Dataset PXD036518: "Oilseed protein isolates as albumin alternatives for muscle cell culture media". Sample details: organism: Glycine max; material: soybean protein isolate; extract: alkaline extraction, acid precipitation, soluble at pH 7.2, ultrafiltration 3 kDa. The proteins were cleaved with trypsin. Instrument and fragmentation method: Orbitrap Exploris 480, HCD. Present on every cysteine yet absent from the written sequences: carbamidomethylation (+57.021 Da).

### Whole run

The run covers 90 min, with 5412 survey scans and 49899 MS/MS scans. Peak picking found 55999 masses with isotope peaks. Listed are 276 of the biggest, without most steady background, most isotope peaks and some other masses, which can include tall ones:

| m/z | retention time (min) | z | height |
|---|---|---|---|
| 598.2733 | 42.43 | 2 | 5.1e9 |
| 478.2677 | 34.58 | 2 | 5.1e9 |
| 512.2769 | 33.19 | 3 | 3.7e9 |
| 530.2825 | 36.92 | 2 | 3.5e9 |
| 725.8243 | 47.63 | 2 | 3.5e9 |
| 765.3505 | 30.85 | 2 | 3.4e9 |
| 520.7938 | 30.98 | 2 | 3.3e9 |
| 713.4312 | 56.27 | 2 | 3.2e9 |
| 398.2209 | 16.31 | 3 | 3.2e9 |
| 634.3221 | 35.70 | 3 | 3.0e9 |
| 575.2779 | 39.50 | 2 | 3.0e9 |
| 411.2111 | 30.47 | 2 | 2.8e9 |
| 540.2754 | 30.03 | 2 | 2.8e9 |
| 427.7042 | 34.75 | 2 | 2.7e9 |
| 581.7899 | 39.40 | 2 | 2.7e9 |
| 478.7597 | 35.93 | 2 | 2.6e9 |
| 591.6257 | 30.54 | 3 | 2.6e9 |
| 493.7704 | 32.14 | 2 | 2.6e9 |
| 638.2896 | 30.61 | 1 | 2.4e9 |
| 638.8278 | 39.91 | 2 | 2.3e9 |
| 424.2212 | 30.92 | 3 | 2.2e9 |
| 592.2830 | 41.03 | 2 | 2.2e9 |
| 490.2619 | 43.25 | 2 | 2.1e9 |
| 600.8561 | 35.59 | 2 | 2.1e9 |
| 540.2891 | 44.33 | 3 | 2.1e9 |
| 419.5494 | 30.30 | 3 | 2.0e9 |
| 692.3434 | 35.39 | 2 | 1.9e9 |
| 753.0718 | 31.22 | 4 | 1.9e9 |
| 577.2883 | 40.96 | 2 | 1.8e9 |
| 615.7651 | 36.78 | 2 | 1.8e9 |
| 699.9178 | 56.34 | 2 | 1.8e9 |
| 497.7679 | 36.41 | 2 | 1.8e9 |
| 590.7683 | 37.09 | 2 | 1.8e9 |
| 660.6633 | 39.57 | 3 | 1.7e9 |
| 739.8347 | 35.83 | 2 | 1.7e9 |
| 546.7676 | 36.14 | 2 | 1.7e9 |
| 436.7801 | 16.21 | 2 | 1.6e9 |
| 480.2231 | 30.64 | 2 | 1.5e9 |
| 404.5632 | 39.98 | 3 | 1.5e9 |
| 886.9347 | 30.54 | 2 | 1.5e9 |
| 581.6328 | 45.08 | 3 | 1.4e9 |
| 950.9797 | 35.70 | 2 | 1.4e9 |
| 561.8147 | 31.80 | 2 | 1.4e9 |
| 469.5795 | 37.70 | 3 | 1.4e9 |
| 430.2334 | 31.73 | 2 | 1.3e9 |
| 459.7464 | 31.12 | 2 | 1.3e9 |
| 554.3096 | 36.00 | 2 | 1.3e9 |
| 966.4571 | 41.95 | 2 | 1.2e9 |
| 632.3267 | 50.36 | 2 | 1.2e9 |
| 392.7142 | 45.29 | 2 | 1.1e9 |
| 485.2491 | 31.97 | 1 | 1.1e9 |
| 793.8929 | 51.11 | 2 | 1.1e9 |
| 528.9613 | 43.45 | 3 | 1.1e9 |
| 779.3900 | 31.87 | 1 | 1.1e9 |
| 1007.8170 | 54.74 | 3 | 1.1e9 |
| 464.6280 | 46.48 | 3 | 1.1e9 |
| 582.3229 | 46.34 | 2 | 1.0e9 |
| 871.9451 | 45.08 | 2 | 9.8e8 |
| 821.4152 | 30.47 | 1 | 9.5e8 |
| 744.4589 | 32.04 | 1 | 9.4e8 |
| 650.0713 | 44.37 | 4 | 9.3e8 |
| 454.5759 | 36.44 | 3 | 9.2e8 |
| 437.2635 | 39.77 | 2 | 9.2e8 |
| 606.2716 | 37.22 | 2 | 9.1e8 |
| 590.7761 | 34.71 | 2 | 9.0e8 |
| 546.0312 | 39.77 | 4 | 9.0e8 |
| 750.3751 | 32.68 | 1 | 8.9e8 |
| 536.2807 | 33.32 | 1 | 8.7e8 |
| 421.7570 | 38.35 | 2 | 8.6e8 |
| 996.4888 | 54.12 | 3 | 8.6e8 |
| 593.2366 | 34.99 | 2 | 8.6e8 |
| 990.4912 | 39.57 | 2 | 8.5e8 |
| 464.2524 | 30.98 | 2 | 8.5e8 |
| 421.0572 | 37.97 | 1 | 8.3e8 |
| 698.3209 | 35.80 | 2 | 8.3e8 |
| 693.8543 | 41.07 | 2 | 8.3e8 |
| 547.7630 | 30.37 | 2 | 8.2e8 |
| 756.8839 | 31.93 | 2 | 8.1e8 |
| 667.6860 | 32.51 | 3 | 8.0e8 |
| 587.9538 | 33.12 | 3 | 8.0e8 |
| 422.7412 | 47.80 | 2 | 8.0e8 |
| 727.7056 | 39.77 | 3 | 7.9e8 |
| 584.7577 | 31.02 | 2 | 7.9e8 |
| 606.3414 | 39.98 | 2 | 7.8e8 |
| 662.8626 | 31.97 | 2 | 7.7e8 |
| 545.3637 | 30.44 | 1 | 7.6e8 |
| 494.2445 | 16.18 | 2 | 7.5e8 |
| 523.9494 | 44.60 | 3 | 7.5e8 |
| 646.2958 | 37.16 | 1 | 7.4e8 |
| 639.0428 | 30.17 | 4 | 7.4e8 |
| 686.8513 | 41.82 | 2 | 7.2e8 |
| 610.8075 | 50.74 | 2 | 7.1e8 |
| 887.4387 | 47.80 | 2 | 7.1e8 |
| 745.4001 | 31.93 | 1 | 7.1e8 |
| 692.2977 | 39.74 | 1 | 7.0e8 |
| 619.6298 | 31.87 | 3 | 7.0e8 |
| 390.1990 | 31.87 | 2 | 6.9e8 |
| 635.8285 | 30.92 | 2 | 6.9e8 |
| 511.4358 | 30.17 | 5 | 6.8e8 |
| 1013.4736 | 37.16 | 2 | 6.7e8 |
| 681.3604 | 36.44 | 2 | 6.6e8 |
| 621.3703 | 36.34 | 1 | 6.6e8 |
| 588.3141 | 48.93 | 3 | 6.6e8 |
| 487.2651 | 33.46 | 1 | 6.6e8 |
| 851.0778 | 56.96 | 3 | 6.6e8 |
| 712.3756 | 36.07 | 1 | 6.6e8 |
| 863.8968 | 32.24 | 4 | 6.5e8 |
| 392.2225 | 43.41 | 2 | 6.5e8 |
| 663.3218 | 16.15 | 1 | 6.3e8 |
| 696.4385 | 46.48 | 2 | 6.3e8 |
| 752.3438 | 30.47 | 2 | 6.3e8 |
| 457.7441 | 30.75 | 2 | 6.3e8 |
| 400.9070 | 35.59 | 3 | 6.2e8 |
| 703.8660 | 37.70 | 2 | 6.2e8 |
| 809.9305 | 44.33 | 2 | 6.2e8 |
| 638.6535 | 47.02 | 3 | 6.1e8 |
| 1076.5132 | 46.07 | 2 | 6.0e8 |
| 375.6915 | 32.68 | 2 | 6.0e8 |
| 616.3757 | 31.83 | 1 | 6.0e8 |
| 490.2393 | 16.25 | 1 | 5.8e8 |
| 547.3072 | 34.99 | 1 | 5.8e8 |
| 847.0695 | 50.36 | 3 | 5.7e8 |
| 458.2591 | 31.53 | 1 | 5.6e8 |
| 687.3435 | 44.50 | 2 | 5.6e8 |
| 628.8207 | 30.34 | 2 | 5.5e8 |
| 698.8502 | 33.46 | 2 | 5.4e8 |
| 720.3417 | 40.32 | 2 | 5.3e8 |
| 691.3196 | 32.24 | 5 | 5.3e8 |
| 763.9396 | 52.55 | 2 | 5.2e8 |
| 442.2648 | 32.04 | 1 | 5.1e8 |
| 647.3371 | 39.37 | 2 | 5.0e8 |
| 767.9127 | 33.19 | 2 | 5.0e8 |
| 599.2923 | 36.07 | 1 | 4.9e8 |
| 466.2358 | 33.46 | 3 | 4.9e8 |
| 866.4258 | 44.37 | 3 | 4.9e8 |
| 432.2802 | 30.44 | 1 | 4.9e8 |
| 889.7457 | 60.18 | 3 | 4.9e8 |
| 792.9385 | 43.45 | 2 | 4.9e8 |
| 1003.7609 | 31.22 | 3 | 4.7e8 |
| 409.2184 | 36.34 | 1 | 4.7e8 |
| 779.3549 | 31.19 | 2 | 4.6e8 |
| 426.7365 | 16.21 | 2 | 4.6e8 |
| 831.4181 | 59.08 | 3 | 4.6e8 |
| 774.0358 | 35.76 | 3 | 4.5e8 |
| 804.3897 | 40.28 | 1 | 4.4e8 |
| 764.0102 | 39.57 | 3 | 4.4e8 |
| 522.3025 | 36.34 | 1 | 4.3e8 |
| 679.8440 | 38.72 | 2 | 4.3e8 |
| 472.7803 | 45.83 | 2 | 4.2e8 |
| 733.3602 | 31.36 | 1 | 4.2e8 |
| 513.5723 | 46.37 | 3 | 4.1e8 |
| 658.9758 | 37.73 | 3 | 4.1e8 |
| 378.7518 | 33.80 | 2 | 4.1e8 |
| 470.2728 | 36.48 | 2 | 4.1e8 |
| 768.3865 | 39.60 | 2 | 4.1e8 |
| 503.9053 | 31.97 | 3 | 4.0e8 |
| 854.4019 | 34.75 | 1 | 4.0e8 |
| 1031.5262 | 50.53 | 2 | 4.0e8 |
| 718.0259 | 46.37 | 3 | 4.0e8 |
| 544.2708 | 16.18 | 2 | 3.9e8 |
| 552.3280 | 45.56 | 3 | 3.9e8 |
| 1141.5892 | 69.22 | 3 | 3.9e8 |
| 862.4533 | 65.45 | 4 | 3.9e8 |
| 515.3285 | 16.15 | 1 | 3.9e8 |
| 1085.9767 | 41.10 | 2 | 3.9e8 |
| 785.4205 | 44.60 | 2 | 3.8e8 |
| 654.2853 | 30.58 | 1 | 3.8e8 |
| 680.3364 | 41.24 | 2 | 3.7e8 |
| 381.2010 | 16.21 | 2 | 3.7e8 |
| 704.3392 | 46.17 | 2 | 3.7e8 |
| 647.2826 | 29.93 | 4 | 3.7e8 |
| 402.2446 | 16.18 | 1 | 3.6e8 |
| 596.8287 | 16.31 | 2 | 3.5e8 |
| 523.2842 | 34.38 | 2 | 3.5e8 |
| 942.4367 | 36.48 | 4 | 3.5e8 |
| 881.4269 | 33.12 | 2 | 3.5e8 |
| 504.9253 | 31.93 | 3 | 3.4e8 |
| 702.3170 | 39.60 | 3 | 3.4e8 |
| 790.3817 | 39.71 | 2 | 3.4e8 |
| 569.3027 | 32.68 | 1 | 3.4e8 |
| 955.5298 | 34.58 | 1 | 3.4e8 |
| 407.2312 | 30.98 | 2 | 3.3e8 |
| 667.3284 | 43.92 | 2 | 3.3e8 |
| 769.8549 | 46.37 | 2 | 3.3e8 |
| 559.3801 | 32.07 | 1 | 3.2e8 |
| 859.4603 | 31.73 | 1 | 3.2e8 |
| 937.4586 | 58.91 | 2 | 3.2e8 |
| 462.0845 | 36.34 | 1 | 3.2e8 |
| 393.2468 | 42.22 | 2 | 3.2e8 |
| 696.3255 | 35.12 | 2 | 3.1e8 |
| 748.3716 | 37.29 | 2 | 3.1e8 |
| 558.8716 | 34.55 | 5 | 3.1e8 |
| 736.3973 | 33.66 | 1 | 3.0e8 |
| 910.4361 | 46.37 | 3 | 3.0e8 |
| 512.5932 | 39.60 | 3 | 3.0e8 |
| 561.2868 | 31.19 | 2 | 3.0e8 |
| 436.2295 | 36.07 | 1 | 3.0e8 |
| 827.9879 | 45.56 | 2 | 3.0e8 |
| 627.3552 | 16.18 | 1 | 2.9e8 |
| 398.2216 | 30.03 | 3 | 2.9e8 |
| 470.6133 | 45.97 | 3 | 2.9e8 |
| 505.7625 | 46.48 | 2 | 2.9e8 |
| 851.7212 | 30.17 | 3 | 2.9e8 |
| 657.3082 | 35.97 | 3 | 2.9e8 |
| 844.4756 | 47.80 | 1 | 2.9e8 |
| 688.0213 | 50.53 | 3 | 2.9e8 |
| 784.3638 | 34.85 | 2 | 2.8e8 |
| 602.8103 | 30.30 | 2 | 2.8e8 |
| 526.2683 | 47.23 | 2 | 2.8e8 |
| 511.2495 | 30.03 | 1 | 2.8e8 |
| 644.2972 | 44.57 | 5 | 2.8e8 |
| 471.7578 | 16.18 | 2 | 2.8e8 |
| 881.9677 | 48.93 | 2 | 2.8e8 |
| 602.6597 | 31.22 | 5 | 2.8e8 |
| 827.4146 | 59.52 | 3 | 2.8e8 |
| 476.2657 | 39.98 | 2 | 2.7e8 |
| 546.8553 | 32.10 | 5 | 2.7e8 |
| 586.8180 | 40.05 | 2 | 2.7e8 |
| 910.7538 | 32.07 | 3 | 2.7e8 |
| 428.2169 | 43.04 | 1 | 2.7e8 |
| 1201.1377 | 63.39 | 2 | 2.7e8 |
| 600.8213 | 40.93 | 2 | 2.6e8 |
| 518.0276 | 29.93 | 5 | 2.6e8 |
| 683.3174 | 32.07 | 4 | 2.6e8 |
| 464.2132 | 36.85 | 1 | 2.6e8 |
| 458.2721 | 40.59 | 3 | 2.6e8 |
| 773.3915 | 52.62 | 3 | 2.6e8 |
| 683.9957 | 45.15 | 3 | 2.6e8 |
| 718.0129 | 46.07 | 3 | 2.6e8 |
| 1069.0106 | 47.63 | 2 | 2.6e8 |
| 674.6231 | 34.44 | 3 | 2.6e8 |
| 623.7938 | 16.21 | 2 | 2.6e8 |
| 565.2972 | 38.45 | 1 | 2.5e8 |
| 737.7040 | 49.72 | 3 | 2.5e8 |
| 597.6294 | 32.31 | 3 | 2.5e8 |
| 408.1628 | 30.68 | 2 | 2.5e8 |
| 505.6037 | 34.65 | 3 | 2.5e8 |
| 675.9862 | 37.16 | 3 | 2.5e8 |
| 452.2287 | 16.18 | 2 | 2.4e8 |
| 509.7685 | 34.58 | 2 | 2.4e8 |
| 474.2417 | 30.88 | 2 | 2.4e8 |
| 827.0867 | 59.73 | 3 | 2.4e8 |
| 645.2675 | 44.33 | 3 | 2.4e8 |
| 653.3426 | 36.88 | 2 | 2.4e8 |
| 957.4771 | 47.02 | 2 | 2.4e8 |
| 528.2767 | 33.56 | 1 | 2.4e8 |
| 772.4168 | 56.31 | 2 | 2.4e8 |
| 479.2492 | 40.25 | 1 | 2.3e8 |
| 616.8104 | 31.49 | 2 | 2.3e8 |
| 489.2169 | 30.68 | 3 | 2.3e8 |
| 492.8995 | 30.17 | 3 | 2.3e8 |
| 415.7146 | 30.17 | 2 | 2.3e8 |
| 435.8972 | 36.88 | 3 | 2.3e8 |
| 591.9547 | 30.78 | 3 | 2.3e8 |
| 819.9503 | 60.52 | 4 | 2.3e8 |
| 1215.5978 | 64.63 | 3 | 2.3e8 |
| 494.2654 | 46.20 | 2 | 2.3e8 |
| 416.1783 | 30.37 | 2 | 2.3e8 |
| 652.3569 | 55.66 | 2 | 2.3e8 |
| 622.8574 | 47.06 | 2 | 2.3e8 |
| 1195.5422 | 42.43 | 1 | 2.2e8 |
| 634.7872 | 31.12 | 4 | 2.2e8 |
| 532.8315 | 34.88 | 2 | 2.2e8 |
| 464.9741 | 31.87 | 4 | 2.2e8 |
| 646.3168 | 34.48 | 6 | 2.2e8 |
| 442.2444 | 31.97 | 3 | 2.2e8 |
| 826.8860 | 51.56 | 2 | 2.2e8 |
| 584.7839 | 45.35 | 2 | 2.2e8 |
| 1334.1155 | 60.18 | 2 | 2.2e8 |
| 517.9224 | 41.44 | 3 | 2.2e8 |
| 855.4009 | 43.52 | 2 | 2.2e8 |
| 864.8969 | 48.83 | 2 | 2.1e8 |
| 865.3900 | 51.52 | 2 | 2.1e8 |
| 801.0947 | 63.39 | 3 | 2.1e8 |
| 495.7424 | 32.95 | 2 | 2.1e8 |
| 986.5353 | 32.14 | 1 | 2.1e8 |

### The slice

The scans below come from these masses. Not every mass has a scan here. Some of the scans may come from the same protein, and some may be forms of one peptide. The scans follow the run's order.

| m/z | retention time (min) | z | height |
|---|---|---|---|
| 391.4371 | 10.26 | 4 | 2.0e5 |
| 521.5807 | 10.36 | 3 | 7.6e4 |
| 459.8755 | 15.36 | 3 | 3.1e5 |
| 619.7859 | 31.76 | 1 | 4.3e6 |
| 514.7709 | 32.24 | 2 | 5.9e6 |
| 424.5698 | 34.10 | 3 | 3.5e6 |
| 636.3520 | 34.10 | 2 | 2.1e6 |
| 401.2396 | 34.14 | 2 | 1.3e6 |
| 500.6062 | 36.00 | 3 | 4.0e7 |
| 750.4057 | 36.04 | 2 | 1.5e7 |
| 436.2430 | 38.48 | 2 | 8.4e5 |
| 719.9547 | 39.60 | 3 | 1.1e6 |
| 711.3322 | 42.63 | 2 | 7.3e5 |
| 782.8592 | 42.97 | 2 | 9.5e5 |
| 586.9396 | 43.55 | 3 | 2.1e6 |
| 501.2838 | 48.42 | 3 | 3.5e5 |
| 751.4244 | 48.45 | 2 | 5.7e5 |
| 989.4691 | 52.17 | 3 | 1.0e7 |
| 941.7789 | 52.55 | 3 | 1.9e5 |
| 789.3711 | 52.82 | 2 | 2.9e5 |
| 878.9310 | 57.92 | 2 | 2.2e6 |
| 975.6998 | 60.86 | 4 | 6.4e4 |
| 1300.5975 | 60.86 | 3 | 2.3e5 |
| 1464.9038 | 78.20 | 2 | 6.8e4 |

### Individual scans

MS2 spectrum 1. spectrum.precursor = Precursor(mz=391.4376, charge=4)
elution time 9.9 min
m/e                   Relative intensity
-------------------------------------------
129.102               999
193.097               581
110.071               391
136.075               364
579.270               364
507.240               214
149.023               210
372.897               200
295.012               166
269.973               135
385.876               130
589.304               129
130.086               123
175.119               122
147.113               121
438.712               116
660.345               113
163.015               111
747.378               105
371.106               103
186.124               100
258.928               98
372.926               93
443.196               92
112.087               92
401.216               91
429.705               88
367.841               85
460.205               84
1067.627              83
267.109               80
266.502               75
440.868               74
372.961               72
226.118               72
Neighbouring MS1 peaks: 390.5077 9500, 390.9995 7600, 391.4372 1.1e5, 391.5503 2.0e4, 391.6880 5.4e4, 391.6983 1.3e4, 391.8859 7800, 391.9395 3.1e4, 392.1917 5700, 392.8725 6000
First choice: GKGYGSHESAGGRGDK (prob. 0.99)
Fragment ions:
129.10  y1-H2O
110.07  immonium H
136.08  immonium Y
579.27  y12^2
507.24  y10^2
589.30  y6
130.09  y1-NH3
147.11  y1
438.71  y9^2
660.35  y7
747.38  y8
186.12  b2
443.20  b9-H2O^2
112.09  immonium R-NH3
429.71  y9-H2O^2
267.11  int. HE
440.87  y13^3
226.12  b3-NH3

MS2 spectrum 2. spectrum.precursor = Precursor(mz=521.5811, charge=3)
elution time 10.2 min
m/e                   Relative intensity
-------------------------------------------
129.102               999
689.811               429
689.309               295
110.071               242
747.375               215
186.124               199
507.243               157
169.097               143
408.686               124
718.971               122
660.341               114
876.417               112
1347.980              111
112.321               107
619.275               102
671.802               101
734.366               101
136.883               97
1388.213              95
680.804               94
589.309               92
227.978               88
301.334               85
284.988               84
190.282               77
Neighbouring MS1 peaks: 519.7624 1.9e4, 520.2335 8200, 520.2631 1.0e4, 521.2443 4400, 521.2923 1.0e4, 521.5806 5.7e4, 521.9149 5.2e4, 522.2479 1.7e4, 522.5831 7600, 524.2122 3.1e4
The same neutral mass as scan 1, in a different charge state and at about the same time. Shared peaks include scan 1's b2, y6, y7, y8 and y10^2.
First choice: GKGYGSHESAGGRGDK (prob. 0.90)
Fragment ions:
129.10  y1-H2O
689.81  y14^2+i
689.31  y14^2
110.07  immonium H
747.38  y8
186.12  b2
507.24  y10^2
169.10  b2-NH3
408.69  b8^2
660.34  y7
876.42  y9
680.80  y14-NH3^2
589.31  y6

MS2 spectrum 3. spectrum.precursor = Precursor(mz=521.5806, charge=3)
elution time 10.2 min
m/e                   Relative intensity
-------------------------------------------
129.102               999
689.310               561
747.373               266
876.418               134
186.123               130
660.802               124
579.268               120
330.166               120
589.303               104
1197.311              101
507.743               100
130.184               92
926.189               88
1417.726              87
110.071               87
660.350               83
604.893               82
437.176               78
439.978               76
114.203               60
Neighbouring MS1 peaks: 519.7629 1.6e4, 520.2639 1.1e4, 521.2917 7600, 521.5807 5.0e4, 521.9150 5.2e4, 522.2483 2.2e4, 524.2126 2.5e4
The same neutral mass as scan 1, at another charge and at about the same time. Recurring here: scan 1's b2, y6, y7, y8 and y12^2.
First choice: GKGYGSHESAGGRGDK (prob. 0.90)
Fragment ions:
129.10  y1-H2O
689.31  y14^2
747.37  y8
876.42  y9
186.12  b2
660.80  y13^2
579.27  y12^2
589.30  y6
110.07  immonium H
660.35  y7

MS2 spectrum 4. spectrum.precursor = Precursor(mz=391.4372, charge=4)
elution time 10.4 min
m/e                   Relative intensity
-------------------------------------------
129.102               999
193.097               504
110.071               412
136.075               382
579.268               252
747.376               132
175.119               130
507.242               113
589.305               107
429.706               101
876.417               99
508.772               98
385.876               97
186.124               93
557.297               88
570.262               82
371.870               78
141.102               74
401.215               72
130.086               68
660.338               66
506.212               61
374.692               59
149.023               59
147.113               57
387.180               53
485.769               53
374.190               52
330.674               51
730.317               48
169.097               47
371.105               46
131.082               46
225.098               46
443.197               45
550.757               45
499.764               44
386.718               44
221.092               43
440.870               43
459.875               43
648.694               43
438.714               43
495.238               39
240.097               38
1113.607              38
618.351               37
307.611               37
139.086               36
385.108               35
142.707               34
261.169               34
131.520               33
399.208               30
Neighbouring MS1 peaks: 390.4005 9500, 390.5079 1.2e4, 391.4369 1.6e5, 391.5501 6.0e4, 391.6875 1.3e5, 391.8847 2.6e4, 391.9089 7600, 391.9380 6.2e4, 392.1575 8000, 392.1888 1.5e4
Same neutral mass as scan 3, at another charge and at about the same time. Shared peaks include scan 3's b2, y6, y7, y8, y9 and y12^2.
First choice: GKGYGSHESAGGRGDK (prob. 0.99)
Fragment ions:
129.10  y1-H2O
193.10  int. GY-CO
110.07  immonium H
136.08  immonium Y
579.27  y12^2
747.38  y8
507.24  y10^2
589.31  y6
429.71  y9-H2O^2
876.42  y9
186.12  b2
570.26  y12-H2O^2
130.09  y1-NH3
660.34  y7
147.11  y1
387.18  p-NH3^4
374.19  y8^2
330.67  y7^2
169.10  b2-NH3
225.10  int. SH
443.20  b9-H2O^2
550.76  y11^2
221.09  int. GY
440.87  y13^3
459.88  y14^3
438.71  y9^2

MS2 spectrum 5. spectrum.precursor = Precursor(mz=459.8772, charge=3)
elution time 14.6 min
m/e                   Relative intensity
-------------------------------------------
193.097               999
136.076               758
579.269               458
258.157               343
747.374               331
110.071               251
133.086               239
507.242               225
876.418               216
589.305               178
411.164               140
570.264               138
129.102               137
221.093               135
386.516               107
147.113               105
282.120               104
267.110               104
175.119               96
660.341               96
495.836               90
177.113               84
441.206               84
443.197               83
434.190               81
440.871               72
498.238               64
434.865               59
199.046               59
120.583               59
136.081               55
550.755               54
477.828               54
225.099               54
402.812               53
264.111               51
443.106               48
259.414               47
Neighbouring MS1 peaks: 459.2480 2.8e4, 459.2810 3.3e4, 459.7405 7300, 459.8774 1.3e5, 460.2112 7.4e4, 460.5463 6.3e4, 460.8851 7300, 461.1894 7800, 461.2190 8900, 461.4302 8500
Compared with scan 4, the neutral mass is about 185.11 Da lighter. Recurring here: that scan's y6, y7, y8, y9, y10^2, y11^2, y12^2 and y13^3.
First choice: GYGSHESAGGRGDK (prob. 0.99)
Fragment ions:
193.10  a2
136.08  immonium Y
579.27  y12^2
747.37  y8
110.07  immonium H
507.24  y10^2
876.42  y9
589.31  y6
411.16  int. GSHE
570.26  y12-H2O^2
129.10  y1-H2O
221.09  b2
386.52  y12^3
147.11  y1
282.12  int. GSH
267.11  int. HE
660.34  y7
441.21  y13^3+i
440.87  y13^3
498.24  y10-H2O^2
550.76  y11^2
225.10  int. SH
264.11  int. GSH-H2O

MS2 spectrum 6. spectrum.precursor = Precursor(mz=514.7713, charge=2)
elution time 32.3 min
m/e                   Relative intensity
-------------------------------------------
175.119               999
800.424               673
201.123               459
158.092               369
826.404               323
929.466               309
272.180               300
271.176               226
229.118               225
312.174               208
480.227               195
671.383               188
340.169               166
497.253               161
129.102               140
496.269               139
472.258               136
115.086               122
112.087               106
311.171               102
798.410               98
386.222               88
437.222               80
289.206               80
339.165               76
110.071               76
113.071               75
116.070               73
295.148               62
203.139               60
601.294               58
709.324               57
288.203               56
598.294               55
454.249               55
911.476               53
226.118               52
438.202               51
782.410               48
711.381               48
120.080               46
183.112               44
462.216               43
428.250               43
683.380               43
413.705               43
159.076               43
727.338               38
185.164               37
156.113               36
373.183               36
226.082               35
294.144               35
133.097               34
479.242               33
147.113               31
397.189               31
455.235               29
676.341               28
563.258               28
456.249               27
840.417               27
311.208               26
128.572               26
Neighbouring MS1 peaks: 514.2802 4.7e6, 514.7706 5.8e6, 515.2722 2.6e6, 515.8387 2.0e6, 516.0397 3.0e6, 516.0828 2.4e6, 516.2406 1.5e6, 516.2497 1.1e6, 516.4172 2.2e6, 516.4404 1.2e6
First choice: VEESRPGAIA (prob. 0.99)
Fragment ions:
800.42  y8
201.12  a2
826.40  b8
929.47  y9
229.12  b2
671.38  y7
112.09  immonium R-NH3
798.41  a8
203.14  y2
601.29  b5
226.12  int. PGA
782.41  y8-H2O
428.25  y5
413.71  b8^2
373.18  int. ESR

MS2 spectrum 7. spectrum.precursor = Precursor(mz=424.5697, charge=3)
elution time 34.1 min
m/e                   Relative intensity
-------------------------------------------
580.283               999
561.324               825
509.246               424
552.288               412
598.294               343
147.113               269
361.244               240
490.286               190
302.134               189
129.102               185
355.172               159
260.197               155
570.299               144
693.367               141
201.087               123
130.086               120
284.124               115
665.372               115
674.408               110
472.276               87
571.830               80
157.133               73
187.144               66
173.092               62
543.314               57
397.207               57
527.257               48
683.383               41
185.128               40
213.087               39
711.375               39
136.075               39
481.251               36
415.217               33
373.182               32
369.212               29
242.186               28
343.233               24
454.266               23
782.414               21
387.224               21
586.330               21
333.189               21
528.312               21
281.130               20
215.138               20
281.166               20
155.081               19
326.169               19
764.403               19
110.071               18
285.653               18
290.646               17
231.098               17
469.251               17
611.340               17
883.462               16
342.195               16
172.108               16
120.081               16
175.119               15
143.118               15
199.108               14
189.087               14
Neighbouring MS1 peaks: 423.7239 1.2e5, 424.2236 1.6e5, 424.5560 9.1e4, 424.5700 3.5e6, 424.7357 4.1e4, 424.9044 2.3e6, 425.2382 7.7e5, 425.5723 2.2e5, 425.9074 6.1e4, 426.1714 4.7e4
First choice: ESRPGAIAETLK (prob. 0.99)
Fragment ions:
580.28  b6-H2O
561.32  y5
509.25  b5-H2O
598.29  b6
147.11  y1
361.24  y3
490.29  y4
302.13  int. AET
129.10  y1-H2O
355.17  b3-H2O
260.20  y2
570.30  a6
693.37  b7-H2O
201.09  int. AE
130.09  y1-NH3
284.12  int. AET-H2O
674.41  y6
472.28  y4-H2O
571.83  y11^2
157.13  int. AI-CO
187.14  int. TL-CO
173.09  int. AE-CO
543.31  y5-H2O
527.26  b5
683.38  a7
185.13  int. AI
213.09  int. ET-H2O
711.38  b7
415.22  int. IAET
373.18  b3
242.19  y2-H2O
343.23  y3-H2O
782.41  b8
528.31  y10^2
215.14  int. TL
281.17  y5^2
155.08  int. PG
764.40  b8-H2O
290.65  b6-H2O^2
231.10  int. ET
189.09  a2

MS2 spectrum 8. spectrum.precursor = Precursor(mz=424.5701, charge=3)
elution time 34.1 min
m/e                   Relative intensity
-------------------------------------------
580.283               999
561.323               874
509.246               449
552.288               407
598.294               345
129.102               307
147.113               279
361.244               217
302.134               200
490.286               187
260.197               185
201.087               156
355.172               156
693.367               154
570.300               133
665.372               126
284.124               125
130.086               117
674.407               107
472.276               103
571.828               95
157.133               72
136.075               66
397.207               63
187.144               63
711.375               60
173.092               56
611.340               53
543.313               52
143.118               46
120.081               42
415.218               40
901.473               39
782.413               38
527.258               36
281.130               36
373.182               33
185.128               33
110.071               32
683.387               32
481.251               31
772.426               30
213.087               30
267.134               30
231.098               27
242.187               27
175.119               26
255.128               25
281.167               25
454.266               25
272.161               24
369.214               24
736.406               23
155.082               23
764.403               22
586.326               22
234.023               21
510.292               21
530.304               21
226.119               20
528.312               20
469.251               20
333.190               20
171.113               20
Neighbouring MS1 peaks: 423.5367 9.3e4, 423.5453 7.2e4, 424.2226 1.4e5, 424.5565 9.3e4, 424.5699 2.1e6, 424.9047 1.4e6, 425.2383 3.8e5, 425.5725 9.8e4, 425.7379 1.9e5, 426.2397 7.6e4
Same precursor as scan 7 and at about the same time. Shared peaks include scan 7's y2, y3, y4, y5, y5^2, y6, y10^2 and y11^2.
First choice: ESRPGAIAETLK (prob. 0.99)
Fragment ions:
580.28  b6-H2O
561.32  y5
509.25  b5-H2O
598.29  b6
129.10  y1-H2O
147.11  y1
361.24  y3
302.13  int. AET
490.29  y4
260.20  y2
201.09  int. AE
355.17  b3-H2O
693.37  b7-H2O
570.30  a6
284.12  int. AET-H2O
130.09  y1-NH3
674.41  y6
472.28  y4-H2O
571.83  y11^2
157.13  int. AI-CO
711.38  b7
173.09  int. AE-CO
543.31  y5-H2O
415.22  int. IAET
782.41  b8
527.26  b5
373.18  b3
185.13  int. AI
683.39  a7
213.09  int. ET-H2O
231.10  int. ET
242.19  y2-H2O
255.13  b5-H2O^2
281.17  y5^2
272.16  y5-H2O^2
155.08  int. PG
764.40  b8-H2O
226.12  int. PGA
528.31  y10^2

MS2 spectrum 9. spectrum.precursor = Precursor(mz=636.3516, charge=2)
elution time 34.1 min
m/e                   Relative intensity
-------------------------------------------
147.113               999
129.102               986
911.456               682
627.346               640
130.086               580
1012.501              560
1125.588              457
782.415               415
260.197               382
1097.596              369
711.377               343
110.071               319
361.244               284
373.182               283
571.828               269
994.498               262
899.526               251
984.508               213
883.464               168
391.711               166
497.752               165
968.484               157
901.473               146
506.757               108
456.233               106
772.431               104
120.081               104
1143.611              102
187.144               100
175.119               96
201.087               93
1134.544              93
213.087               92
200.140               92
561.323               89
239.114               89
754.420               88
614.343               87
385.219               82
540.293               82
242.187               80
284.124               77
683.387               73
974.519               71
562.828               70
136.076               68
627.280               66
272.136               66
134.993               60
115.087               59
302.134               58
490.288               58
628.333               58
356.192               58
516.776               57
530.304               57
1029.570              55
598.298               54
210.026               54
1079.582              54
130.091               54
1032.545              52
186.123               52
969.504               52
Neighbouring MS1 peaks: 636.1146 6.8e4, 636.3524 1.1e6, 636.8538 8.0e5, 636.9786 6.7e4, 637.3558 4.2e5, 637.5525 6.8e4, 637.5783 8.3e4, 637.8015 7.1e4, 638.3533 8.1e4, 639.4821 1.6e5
Same neutral mass as scan 8, in a different charge state and at about the same time. Recurring here: that scan's b7, b8, y1, y2, y3, y4, y5 and y11^2.
First choice: ESRPGAIAETLK (prob. 0.99)
Fragment ions:
147.11  y1
129.10  y1-H2O
911.46  b9
627.35  p-H2O^2
130.09  y1-NH3
1012.50  b10
1125.59  b11
782.42  b8
260.20  y2
1097.60  a11
711.38  b7
361.24  y3
373.18  b3
571.83  y11^2
994.50  b10-H2O
899.53  y9
984.51  a10
883.46  a9
391.71  b8^2
497.75  b10-H2O^2
506.76  b10^2
456.23  b9^2
201.09  int. AE
561.32  y5
754.42  a8
242.19  y2-H2O
284.12  int. AET-H2O
683.39  a7
562.83  y11-H2O^2
302.13  int. AET
490.29  y4
356.19  b7^2
598.30  b6

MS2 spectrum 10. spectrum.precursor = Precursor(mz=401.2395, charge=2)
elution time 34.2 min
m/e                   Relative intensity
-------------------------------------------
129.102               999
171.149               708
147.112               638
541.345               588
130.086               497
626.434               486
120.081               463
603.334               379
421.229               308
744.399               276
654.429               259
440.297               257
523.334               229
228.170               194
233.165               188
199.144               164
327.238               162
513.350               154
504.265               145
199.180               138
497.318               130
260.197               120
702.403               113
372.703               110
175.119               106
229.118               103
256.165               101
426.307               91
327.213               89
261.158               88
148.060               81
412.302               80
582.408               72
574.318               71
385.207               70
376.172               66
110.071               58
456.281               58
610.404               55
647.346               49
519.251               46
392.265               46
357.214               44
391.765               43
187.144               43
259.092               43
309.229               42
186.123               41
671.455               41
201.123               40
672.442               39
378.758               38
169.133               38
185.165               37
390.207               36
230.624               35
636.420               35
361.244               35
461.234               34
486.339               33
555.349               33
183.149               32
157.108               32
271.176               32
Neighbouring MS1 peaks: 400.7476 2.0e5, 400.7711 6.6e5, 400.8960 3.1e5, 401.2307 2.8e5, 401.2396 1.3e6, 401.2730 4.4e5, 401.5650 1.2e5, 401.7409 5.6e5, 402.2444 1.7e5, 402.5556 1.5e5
First choice: VVVKVEE (prob. 0.85)
Fragment ions:
171.15  a2
603.33  y5
199.14  b2
327.24  int. VVK
504.27  y4
702.40  y6
426.31  b4
148.06  y1
376.17  y3
456.28  int. VKVE
357.21  int. KVE
259.09  y2-H2O

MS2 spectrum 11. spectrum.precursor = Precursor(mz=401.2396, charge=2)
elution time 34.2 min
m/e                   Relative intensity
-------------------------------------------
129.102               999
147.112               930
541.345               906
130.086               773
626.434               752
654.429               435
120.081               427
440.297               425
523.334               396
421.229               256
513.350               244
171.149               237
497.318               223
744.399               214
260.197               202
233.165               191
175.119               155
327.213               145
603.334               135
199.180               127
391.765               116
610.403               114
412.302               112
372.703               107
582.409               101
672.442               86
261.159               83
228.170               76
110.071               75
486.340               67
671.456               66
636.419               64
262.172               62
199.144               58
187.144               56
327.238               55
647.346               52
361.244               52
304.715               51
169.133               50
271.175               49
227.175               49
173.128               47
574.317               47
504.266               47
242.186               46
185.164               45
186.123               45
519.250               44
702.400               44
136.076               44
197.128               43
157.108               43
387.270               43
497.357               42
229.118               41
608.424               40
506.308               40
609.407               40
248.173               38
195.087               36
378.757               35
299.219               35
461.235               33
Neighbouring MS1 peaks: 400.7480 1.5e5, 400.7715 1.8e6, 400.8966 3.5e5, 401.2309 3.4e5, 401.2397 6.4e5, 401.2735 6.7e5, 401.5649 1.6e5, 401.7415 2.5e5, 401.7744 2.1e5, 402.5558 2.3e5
Same precursor as scan 10 and at about the same time. The peaks in common include that scan's b2, y4, y5 and y6.
First choice: VVVKVEE (prob. 0.75); VVDEVIK (prob. 0.10)
Fragment ions for the first candidate:
171.15  a2
603.33  y5
199.14  b2
504.27  y4
702.40  y6

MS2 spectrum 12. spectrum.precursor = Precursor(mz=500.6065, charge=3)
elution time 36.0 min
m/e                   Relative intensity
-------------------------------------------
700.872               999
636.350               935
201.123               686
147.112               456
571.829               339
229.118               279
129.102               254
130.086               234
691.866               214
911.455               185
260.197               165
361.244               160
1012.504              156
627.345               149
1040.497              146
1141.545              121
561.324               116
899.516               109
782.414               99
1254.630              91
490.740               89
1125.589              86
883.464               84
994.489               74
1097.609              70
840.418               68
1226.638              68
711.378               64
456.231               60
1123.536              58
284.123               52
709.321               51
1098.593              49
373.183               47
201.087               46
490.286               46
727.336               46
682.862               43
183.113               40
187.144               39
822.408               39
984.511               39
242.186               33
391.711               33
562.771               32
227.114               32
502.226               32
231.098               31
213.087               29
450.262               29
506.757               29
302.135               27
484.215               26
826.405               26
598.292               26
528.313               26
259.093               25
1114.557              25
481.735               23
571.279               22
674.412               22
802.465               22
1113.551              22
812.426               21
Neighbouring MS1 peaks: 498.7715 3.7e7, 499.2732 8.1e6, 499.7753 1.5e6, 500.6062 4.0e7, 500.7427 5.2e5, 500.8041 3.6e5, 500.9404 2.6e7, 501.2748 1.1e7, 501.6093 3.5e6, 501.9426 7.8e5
Relative to scan 9, this peptide measures about 228.11 Da heavier. Recurring here: that scan's y1, y2, y3, y4, y5, y9 and y11^2. Shifted by that mass: that scan's b6 to 826.41 (b8 here).
First choice: VEESRPGAIAETLK (prob. 0.99)
Fragment ions:
700.87  y13^2
636.35  y12^2
201.12  a2
147.11  y1
571.83  y11^2
229.12  b2
129.10  y1-H2O
130.09  y1-NH3
691.87  y13-H2O^2
260.20  y2
361.24  y3
627.35  y12-H2O^2
561.32  y5
899.52  y9
284.12  int. AET-H2O
373.18  int. ESR
201.09  int. AE
490.29  y4
242.19  y2-H2O
502.23  int. EESR
231.10  int. ET
213.09  int. ET-H2O
450.26  y9^2
302.14  int. AET
826.41  b8
528.31  y10^2
259.09  int. EE
674.41  y6
802.47  y8

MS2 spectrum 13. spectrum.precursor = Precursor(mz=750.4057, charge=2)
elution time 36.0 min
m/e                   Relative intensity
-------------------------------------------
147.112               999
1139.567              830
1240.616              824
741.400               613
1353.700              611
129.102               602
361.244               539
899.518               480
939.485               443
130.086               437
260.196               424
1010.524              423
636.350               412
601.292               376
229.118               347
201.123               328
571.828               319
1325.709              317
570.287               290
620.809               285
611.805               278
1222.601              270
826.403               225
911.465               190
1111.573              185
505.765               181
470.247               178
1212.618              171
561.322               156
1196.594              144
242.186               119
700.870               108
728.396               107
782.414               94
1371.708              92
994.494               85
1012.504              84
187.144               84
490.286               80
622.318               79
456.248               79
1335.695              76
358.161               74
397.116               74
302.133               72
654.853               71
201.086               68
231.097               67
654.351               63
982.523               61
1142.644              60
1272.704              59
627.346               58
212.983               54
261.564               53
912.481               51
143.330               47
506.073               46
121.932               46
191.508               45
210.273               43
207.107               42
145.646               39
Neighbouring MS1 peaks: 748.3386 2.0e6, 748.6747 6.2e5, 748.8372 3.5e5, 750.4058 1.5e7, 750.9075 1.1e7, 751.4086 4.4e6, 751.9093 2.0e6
The same neutral mass as scan 12, in a different charge state and at about the same time. The peaks in common include scan 12's y2, y3, y4, y5, y9, y11^2, y12^2 and y13^2.
First choice: VEESRPGAIAETLK (prob. 0.99)
Fragment ions:
147.11  y1
1139.57  b11
1240.62  b12
741.40  p-H2O^2
1353.70  b13
129.10  y1-H2O
361.24  y3
899.52  y9
939.49  b9
130.09  y1-NH3
260.20  y2
1010.52  b10
636.35  y12^2
601.29  b5
229.12  b2
201.12  a2
571.83  y11^2
1325.71  a13
570.29  b11^2
620.81  b12^2
611.81  b12-H2O^2
1222.60  b12-H2O
826.40  b8
1111.57  a11
505.77  b10^2
470.25  b9^2
1212.62  a12
561.32  y5
242.19  y2-H2O
700.87  y13^2
490.29  y4
1335.70  b13-H2O
358.16  b3
302.13  int. AET
201.09  int. AE
231.10  int. ET
982.52  a10
1142.64  y11
627.35  y12-H2O^2

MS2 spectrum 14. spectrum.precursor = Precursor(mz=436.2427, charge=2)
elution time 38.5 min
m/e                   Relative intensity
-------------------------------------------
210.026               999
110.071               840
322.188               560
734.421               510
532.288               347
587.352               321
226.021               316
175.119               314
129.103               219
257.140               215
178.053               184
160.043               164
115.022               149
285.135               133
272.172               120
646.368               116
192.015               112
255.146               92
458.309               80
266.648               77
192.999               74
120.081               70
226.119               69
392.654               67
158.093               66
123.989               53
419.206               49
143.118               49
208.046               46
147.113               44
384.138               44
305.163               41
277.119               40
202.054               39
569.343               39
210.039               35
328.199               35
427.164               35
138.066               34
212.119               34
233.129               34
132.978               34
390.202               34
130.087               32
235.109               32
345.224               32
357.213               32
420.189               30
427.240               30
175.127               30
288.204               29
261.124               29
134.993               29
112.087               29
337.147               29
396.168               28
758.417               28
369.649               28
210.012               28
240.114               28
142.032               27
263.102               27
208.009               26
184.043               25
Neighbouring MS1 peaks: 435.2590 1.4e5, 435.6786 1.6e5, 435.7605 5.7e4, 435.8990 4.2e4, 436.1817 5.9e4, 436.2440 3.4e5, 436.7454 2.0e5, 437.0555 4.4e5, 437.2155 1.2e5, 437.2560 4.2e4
First choice: HFEILGR (prob. 0.98)
Fragment ions:
110.07  immonium H
734.42  y6
587.35  y5
175.12  y1
257.14  a2
285.14  b2
458.31  y4
120.08  immonium F
158.09  y1-NH3
569.34  y5-H2O
328.20  y3-NH3
390.20  int. FEI
345.22  y3
427.24  p-H2O^2
112.09  immonium R-NH3
396.17  b3-H2O

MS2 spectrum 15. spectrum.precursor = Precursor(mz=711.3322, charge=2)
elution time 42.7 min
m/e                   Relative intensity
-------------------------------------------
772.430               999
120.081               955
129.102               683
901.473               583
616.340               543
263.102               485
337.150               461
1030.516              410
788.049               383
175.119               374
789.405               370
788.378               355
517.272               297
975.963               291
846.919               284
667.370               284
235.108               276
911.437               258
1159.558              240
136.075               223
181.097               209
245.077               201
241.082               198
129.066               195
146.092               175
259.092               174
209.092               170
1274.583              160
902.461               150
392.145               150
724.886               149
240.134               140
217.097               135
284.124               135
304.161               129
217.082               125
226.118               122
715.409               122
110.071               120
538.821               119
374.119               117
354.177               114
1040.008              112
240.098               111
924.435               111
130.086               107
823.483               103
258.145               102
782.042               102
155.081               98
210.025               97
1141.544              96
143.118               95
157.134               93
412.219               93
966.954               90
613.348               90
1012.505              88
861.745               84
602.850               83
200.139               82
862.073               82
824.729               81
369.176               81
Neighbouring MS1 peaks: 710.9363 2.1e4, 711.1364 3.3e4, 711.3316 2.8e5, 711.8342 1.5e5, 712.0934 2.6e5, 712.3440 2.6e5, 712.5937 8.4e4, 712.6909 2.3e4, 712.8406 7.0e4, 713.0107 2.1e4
First choice: FDEEEGVVNVER (prob. 0.99)
Fragment ions:
772.43  y7
120.08  immonium F
901.47  y8
616.34  y5
263.10  b2
1030.52  y9
175.12  y1
517.27  y4
235.11  a2
1159.56  y10
245.08  int. DE
241.08  int. EE-H2O
259.09  int. EE
1274.58  y11
392.15  b3
304.16  y2
217.08  int. DE-CO
715.41  y6
374.12  int. DEE
1141.54  y10-H2O
1012.51  y9-H2O

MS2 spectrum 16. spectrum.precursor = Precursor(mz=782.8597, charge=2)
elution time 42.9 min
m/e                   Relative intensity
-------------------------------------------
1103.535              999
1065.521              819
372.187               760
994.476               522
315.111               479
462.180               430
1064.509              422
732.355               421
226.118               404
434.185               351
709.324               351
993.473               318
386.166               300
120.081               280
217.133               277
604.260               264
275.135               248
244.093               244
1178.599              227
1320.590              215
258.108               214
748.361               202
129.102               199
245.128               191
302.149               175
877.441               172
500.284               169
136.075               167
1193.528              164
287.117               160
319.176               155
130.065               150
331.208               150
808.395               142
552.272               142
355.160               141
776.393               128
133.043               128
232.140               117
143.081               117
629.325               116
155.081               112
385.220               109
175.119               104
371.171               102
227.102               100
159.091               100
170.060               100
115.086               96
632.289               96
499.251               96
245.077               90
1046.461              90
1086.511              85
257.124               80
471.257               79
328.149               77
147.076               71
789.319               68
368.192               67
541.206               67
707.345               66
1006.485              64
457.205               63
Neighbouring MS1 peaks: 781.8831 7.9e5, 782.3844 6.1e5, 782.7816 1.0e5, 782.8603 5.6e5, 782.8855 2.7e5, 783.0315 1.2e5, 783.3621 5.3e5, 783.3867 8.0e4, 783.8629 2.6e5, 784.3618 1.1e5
First choice: AADQ[Deamidated]IAGQTFNDVGR picked at isotope +1 (prob. 0.60); AADQIAGQ[Deamidated]TFNDVGR picked at isotope +1 (prob. 0.10)
Fragment ions for the first candidate:
1065.52  y10+i
994.48  y9+i
1064.51  y10
993.47  y9
120.08  immonium F
258.11  b3
331.21  y3
808.40  y7
232.14  y2
143.08  b2
175.12  y1
115.09  a2
707.35  y6

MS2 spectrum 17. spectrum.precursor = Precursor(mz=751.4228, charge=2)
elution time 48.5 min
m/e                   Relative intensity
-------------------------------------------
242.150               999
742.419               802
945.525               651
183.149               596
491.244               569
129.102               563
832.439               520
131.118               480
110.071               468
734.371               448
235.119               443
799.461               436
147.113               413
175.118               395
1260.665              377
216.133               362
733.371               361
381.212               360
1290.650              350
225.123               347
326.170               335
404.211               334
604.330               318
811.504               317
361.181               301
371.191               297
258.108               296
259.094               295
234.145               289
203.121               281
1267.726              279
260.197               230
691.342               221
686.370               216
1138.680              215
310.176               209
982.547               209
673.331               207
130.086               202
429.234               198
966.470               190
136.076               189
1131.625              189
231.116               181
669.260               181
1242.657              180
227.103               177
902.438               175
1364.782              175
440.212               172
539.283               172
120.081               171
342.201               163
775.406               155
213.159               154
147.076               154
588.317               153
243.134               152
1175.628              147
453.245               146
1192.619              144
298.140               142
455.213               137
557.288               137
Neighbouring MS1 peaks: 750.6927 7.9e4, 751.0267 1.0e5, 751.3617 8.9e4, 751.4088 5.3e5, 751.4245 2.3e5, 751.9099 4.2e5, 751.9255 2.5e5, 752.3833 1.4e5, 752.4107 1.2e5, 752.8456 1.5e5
First choice: HPEIDVPNLQVIK (prob. 0.99)
Fragment ions:
742.42  p-H2O^2
129.10  y1-H2O
110.07  immonium H
235.12  b2
147.11  y1
811.50  y7
1267.73  y11
260.20  y2
691.34  b6
1138.68  y10
673.33  b6-H2O
130.09  y1-NH3
1242.66  b11
902.44  b8
1364.78  y12
453.25  int. PNLQ
455.21  int. PEID

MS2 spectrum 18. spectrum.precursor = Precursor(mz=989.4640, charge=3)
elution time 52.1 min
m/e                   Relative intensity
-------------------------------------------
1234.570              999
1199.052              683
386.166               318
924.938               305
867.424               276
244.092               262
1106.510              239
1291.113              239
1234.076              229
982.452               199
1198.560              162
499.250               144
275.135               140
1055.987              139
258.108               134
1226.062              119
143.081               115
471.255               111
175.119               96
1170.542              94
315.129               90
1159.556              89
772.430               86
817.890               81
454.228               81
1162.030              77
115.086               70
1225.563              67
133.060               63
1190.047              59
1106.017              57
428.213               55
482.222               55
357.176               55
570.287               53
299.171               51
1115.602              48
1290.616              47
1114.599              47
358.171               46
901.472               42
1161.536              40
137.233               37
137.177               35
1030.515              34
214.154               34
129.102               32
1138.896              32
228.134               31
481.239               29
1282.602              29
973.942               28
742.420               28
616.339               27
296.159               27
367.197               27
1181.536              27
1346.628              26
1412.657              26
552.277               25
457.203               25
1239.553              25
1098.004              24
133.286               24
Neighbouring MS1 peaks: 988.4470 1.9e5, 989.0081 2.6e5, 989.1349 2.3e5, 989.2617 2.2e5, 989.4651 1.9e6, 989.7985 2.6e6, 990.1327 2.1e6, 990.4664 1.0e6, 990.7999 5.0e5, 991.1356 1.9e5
Compared with scan 15, the neutral mass is about 1544.72 Da heavier. Shared peaks include that scan's y1, y5, y7, y8, y9 and y10.
First choice: AADQIAGQTFN[Deamidated]DVGRFDEEEGVVNVER (prob. 0.99)
Fragment ions:
1234.57  y22^2
1199.05  y21^2
386.17  b4
924.94  y16^2
867.42  y15^2
244.09  int. DQ
1106.51  y19^2
1291.11  y23^2
982.45  y17^2
499.25  b5
1055.99  y18^2
258.11  b3
1226.06  y22-NH3^2
143.08  b2
471.26  a5
175.12  y1
1170.54  y20^2
315.13  int. ADQ
1159.56  y10
772.43  y7
817.89  y14^2
1162.03  y20-NH3^2
115.09  a2
1225.56  b23^2
1190.05  y21-H2O^2
428.21  int. ADQI
482.22  b5-NH3
357.18  int. DQI
570.29  b6
358.17  a4
901.47  y8
1161.54  y20-H2O^2
1030.52  y9
481.24  b5-H2O
973.94  y17-NH3^2
616.34  y5
1346.63  y24-NH3^2
1412.66  y25^2
552.28  b6-H2O
1098.00  y19-NH3^2

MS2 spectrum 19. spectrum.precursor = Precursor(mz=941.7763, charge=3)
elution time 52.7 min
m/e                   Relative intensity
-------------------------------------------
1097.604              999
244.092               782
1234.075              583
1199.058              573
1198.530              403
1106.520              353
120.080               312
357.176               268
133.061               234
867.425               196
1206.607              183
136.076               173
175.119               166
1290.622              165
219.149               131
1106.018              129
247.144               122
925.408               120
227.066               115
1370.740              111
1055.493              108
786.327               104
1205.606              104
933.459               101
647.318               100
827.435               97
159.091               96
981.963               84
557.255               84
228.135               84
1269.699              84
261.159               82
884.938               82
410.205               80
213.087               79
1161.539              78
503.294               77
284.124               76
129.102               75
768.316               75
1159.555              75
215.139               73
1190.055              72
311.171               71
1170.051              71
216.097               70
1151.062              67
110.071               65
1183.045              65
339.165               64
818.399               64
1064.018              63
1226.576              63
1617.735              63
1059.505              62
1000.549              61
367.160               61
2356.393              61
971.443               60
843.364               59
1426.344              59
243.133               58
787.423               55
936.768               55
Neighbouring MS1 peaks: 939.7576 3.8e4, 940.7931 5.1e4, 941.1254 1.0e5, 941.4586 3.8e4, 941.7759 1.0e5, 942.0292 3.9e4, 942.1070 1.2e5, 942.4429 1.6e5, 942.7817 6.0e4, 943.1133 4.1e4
Relative to scan 18, this peptide measures about 143.06 Da lighter. Recurring here: that scan's y1, y10 and y15^2.
First choice: DQIAGQTFNDVGRFDEEEGVVNVER (prob. 0.90)
Fragment ions:
244.09  b2
1234.08  y22^2
120.08  immonium F
357.18  b3
867.43  y15^2
175.12  y1
1290.62  y23^2
1106.02  y19^2
227.07  b2-NH3
1055.49  y18^2
981.96  y17^2
410.21  b4-H2O
1161.54  y20-NH3^2
1159.56  y10
1190.06  y21-NH3^2
1170.05  y20^2
216.10  a2
339.17  b3-H2O
1617.74  y14-NH3

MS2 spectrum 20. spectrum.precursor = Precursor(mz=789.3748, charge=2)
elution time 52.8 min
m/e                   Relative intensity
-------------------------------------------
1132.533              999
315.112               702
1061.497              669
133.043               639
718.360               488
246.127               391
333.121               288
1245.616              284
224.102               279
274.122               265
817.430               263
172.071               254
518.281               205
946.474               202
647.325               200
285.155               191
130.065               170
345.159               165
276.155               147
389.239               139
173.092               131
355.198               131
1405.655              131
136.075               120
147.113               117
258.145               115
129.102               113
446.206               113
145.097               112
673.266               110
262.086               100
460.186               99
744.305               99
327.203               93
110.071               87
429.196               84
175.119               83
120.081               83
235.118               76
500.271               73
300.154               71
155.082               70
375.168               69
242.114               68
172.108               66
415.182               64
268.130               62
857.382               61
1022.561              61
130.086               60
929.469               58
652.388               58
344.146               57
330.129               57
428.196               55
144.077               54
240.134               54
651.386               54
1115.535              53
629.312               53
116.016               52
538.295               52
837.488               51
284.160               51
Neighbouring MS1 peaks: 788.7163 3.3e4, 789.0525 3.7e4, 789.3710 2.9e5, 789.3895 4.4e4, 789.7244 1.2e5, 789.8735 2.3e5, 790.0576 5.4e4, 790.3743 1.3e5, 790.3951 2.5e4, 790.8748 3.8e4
First choice: ATCLADEVAEEIEK (prob. 0.90)
Fragment ions:
1132.53  y10
315.11  b3-H2O
1061.50  y9
133.04  immonium C(cam)
718.36  y6
246.13  int. CL-CO
333.12  b3
1245.62  y11
274.12  int. CL
817.43  y7
518.28  y4
946.47  y8
647.33  y5
345.16  int. CLA
276.16  y2
389.24  y3
173.09  b2
1405.66  y12
147.11  y1
258.15  y2-H2O
129.10  y1-H2O
446.21  b4
145.10  a2
262.09  int. TC
460.19  int. CLAD
429.20  int. LADE
500.27  y4-H2O
300.15  int. LAD
155.08  b2-H2O
375.17  int. TCL
415.18  int. ADEV
130.09  y1-NH3
344.15  int. DEV
330.13  int. AEE
428.20  b4-H2O
629.31  y5-H2O

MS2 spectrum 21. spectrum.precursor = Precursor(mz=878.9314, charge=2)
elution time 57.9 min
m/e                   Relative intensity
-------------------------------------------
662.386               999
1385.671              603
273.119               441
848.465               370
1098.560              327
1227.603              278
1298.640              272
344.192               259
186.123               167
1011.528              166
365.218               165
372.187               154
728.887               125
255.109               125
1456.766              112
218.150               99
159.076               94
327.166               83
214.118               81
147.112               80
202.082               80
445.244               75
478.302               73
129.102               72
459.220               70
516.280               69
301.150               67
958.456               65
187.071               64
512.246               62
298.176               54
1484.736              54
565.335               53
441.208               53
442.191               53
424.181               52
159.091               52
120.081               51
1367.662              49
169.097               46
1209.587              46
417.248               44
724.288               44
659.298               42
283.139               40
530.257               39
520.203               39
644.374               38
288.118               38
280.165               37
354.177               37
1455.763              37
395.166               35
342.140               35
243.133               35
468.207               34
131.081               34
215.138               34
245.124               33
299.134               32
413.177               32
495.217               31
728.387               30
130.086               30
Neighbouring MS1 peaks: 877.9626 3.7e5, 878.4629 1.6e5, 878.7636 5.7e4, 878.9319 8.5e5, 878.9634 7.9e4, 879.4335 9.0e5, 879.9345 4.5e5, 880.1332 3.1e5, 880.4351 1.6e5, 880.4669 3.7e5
First choice: ASNVSAESYWPSLFAK (prob. 0.99)
Fragment ions:
662.39  y6
1385.67  y12
273.12  b3
848.47  y7
1098.56  y9
1227.60  y10
1298.64  y11
344.19  a4
186.12  int. NV-CO
1011.53  y8
365.22  y3
372.19  b4
255.11  b3-H2O
218.15  y2
159.08  b2
214.12  int. NV
147.11  y1
202.08  int. SN
445.24  int. PSLF
478.30  y4
129.10  y1-H2O
459.22  b5
516.28  int. PSLFA
301.15  int. SNV
512.25  b6-H2O
298.18  int. PSL
1484.74  y13
565.34  y5
441.21  b5-H2O
442.19  b5-NH3
159.09  immonium W
120.08  immonium F
1367.66  y12-H2O
1209.59  y10-H2O
659.30  b7
283.14  int. SNV-H2O
530.26  b6
644.37  y6-H2O
288.12  int. SAE
280.17  int. PSL-H2O
354.18  b4-H2O
131.08  a2
245.12  a3
130.09  y1-NH3

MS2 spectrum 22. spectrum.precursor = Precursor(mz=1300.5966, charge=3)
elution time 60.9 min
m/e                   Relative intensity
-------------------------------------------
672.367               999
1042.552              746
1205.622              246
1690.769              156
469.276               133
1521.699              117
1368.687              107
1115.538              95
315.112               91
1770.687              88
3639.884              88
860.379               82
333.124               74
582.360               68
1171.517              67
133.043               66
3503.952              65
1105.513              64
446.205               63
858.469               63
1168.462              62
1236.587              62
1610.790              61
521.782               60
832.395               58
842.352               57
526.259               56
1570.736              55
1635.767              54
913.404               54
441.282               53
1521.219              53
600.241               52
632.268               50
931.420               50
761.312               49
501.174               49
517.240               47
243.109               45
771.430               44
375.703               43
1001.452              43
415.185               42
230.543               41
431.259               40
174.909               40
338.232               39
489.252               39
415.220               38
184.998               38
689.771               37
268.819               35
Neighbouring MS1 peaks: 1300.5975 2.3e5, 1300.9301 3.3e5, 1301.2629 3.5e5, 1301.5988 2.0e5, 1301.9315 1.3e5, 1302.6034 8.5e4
First choice: ATCLADEVAEEIEKMPCENVNQYYPSSVPGSGNLK (prob. 0.90)
Fragment ions:
672.37  y7
1042.55  y11
1205.62  y12
1690.77  b15
1368.69  y13
315.11  b3-H2O
860.38  b8
333.12  b3
1171.52  b11-H2O
133.04  immonium C(cam)
1105.51  y20^2
446.21  b4
858.47  y9
1610.79  y15
521.78  y11^2
526.26  int. PGSGNL
913.40  b9-H2O
600.24  int. PCENV
632.27  b6
931.42  b9
761.31  b7
501.17  int. PCEN
517.24  b5
243.11  int. NQ
771.43  y8
415.19  int. ADEV
431.26  y4
489.25  a5

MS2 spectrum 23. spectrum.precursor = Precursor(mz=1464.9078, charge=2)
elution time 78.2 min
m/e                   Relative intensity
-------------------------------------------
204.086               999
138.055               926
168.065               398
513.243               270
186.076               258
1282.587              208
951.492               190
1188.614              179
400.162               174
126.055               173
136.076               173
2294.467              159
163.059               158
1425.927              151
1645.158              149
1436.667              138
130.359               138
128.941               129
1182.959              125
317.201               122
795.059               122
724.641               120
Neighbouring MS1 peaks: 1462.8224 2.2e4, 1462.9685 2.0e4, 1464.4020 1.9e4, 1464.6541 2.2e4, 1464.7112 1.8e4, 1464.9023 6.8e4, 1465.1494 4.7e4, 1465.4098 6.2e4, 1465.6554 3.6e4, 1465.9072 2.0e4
First choice: unknown

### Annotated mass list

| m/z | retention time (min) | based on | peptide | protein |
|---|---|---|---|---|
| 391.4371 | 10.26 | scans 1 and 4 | GKGYGSHESAGGRGDK | Late embryogenesis abundant protein ECP63-like domain-containing protein (I1L957) |
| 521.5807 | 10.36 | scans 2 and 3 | GKGYGSHESAGGRGDK | Late embryogenesis abundant protein ECP63-like domain-containing protein (I1L957) |
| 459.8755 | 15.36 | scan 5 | GYGSHESAGGRGDK | Late embryogenesis abundant protein ECP63-like domain-containing protein (I1L957) |
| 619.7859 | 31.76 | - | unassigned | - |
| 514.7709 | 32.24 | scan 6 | VEESRPGAIA | Late embryogenesis abundant protein ECP63-like domain-containing protein (I1L957) |
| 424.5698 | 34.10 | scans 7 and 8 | ESRPGAIAETLK | Late embryogenesis abundant protein ECP63-like domain-containing protein (I1L957) |
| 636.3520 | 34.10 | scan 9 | ESRPGAIAETLK | Late embryogenesis abundant protein ECP63-like domain-containing protein (I1L957) |
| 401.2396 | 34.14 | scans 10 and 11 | VVVKVEE | Late embryogenesis abundant protein ECP63-like domain-containing protein (I1L957) |
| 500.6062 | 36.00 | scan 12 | VEESRPGAIAETLK | Late embryogenesis abundant protein ECP63-like domain-containing protein (I1L957) |
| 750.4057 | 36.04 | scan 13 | VEESRPGAIAETLK | Late embryogenesis abundant protein ECP63-like domain-containing protein (I1L957) |
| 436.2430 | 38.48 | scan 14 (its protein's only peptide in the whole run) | HFEILGR | HIT domain-containing protein (I1N7B1) (rests on one peptide) |
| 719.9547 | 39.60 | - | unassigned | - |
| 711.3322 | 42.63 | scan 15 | FDEEEGVVNVER | Late embryogenesis abundant protein ECP63-like domain-containing protein (I1L957) |
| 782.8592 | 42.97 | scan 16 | AADQ[Deamidated]IAGQTFNDVGR picked at isotope +1 (uncertain) | Late embryogenesis abundant protein ECP63-like domain-containing protein (I1L957), if the peptide is right |
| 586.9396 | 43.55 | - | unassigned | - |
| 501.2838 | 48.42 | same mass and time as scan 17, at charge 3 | HPEIDVPNLQVIK | Plectin/eS10 N-terminal domain-containing protein (I1K6E7) |
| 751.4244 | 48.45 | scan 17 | HPEIDVPNLQVIK | Plectin/eS10 N-terminal domain-containing protein (I1K6E7) |
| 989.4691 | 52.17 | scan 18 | AADQIAGQTFN[Deamidated]DVGRFDEEEGVVNVER | Late embryogenesis abundant protein ECP63-like domain-containing protein (I1L957) |
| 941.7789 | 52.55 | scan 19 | DQIAGQTFNDVGRFDEEEGVVNVER | Late embryogenesis abundant protein ECP63-like domain-containing protein (I1L957) |
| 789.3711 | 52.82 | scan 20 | ATCLADEVAEEIEK | Uncharacterized GPI-anchored protein At5g19230-like domain-containing protein (C6SYM8) |
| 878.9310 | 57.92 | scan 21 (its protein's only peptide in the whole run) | ASNVSAESYWPSLFAK | 60S acidic ribosomal protein P1 (I1KB09) (rests on one peptide) |
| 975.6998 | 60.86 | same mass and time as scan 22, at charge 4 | ATCLADEVAEEIEKMPCENVNQYYPSSVPGSGNLK | Uncharacterized GPI-anchored protein At5g19230-like domain-containing protein (C6SYM8) |
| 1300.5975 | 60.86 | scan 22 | ATCLADEVAEEIEKMPCENVNQYYPSSVPGSGNLK | Uncharacterized GPI-anchored protein At5g19230-like domain-containing protein (C6SYM8) |
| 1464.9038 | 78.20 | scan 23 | unassigned | - |

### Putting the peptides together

- Scans 1, 2, 3, 4, 5, 6, 7, 8, 9, 10, 12, 13, 15, 18 and 19: 9 peptides of Late embryogenesis abundant protein ECP63-like domain-containing protein (LOC100786618, I1L957). These scans cover residues 386-446 of its 449 residues. Scans 11 and 16 may belong here too.
- Scans 20 and 22: 2 peptides of Uncharacterized GPI-anchored protein At5g19230-like domain-containing protein (LOC100306255, C6SYM8). These scans cover residues 56-90 of its 200 residues.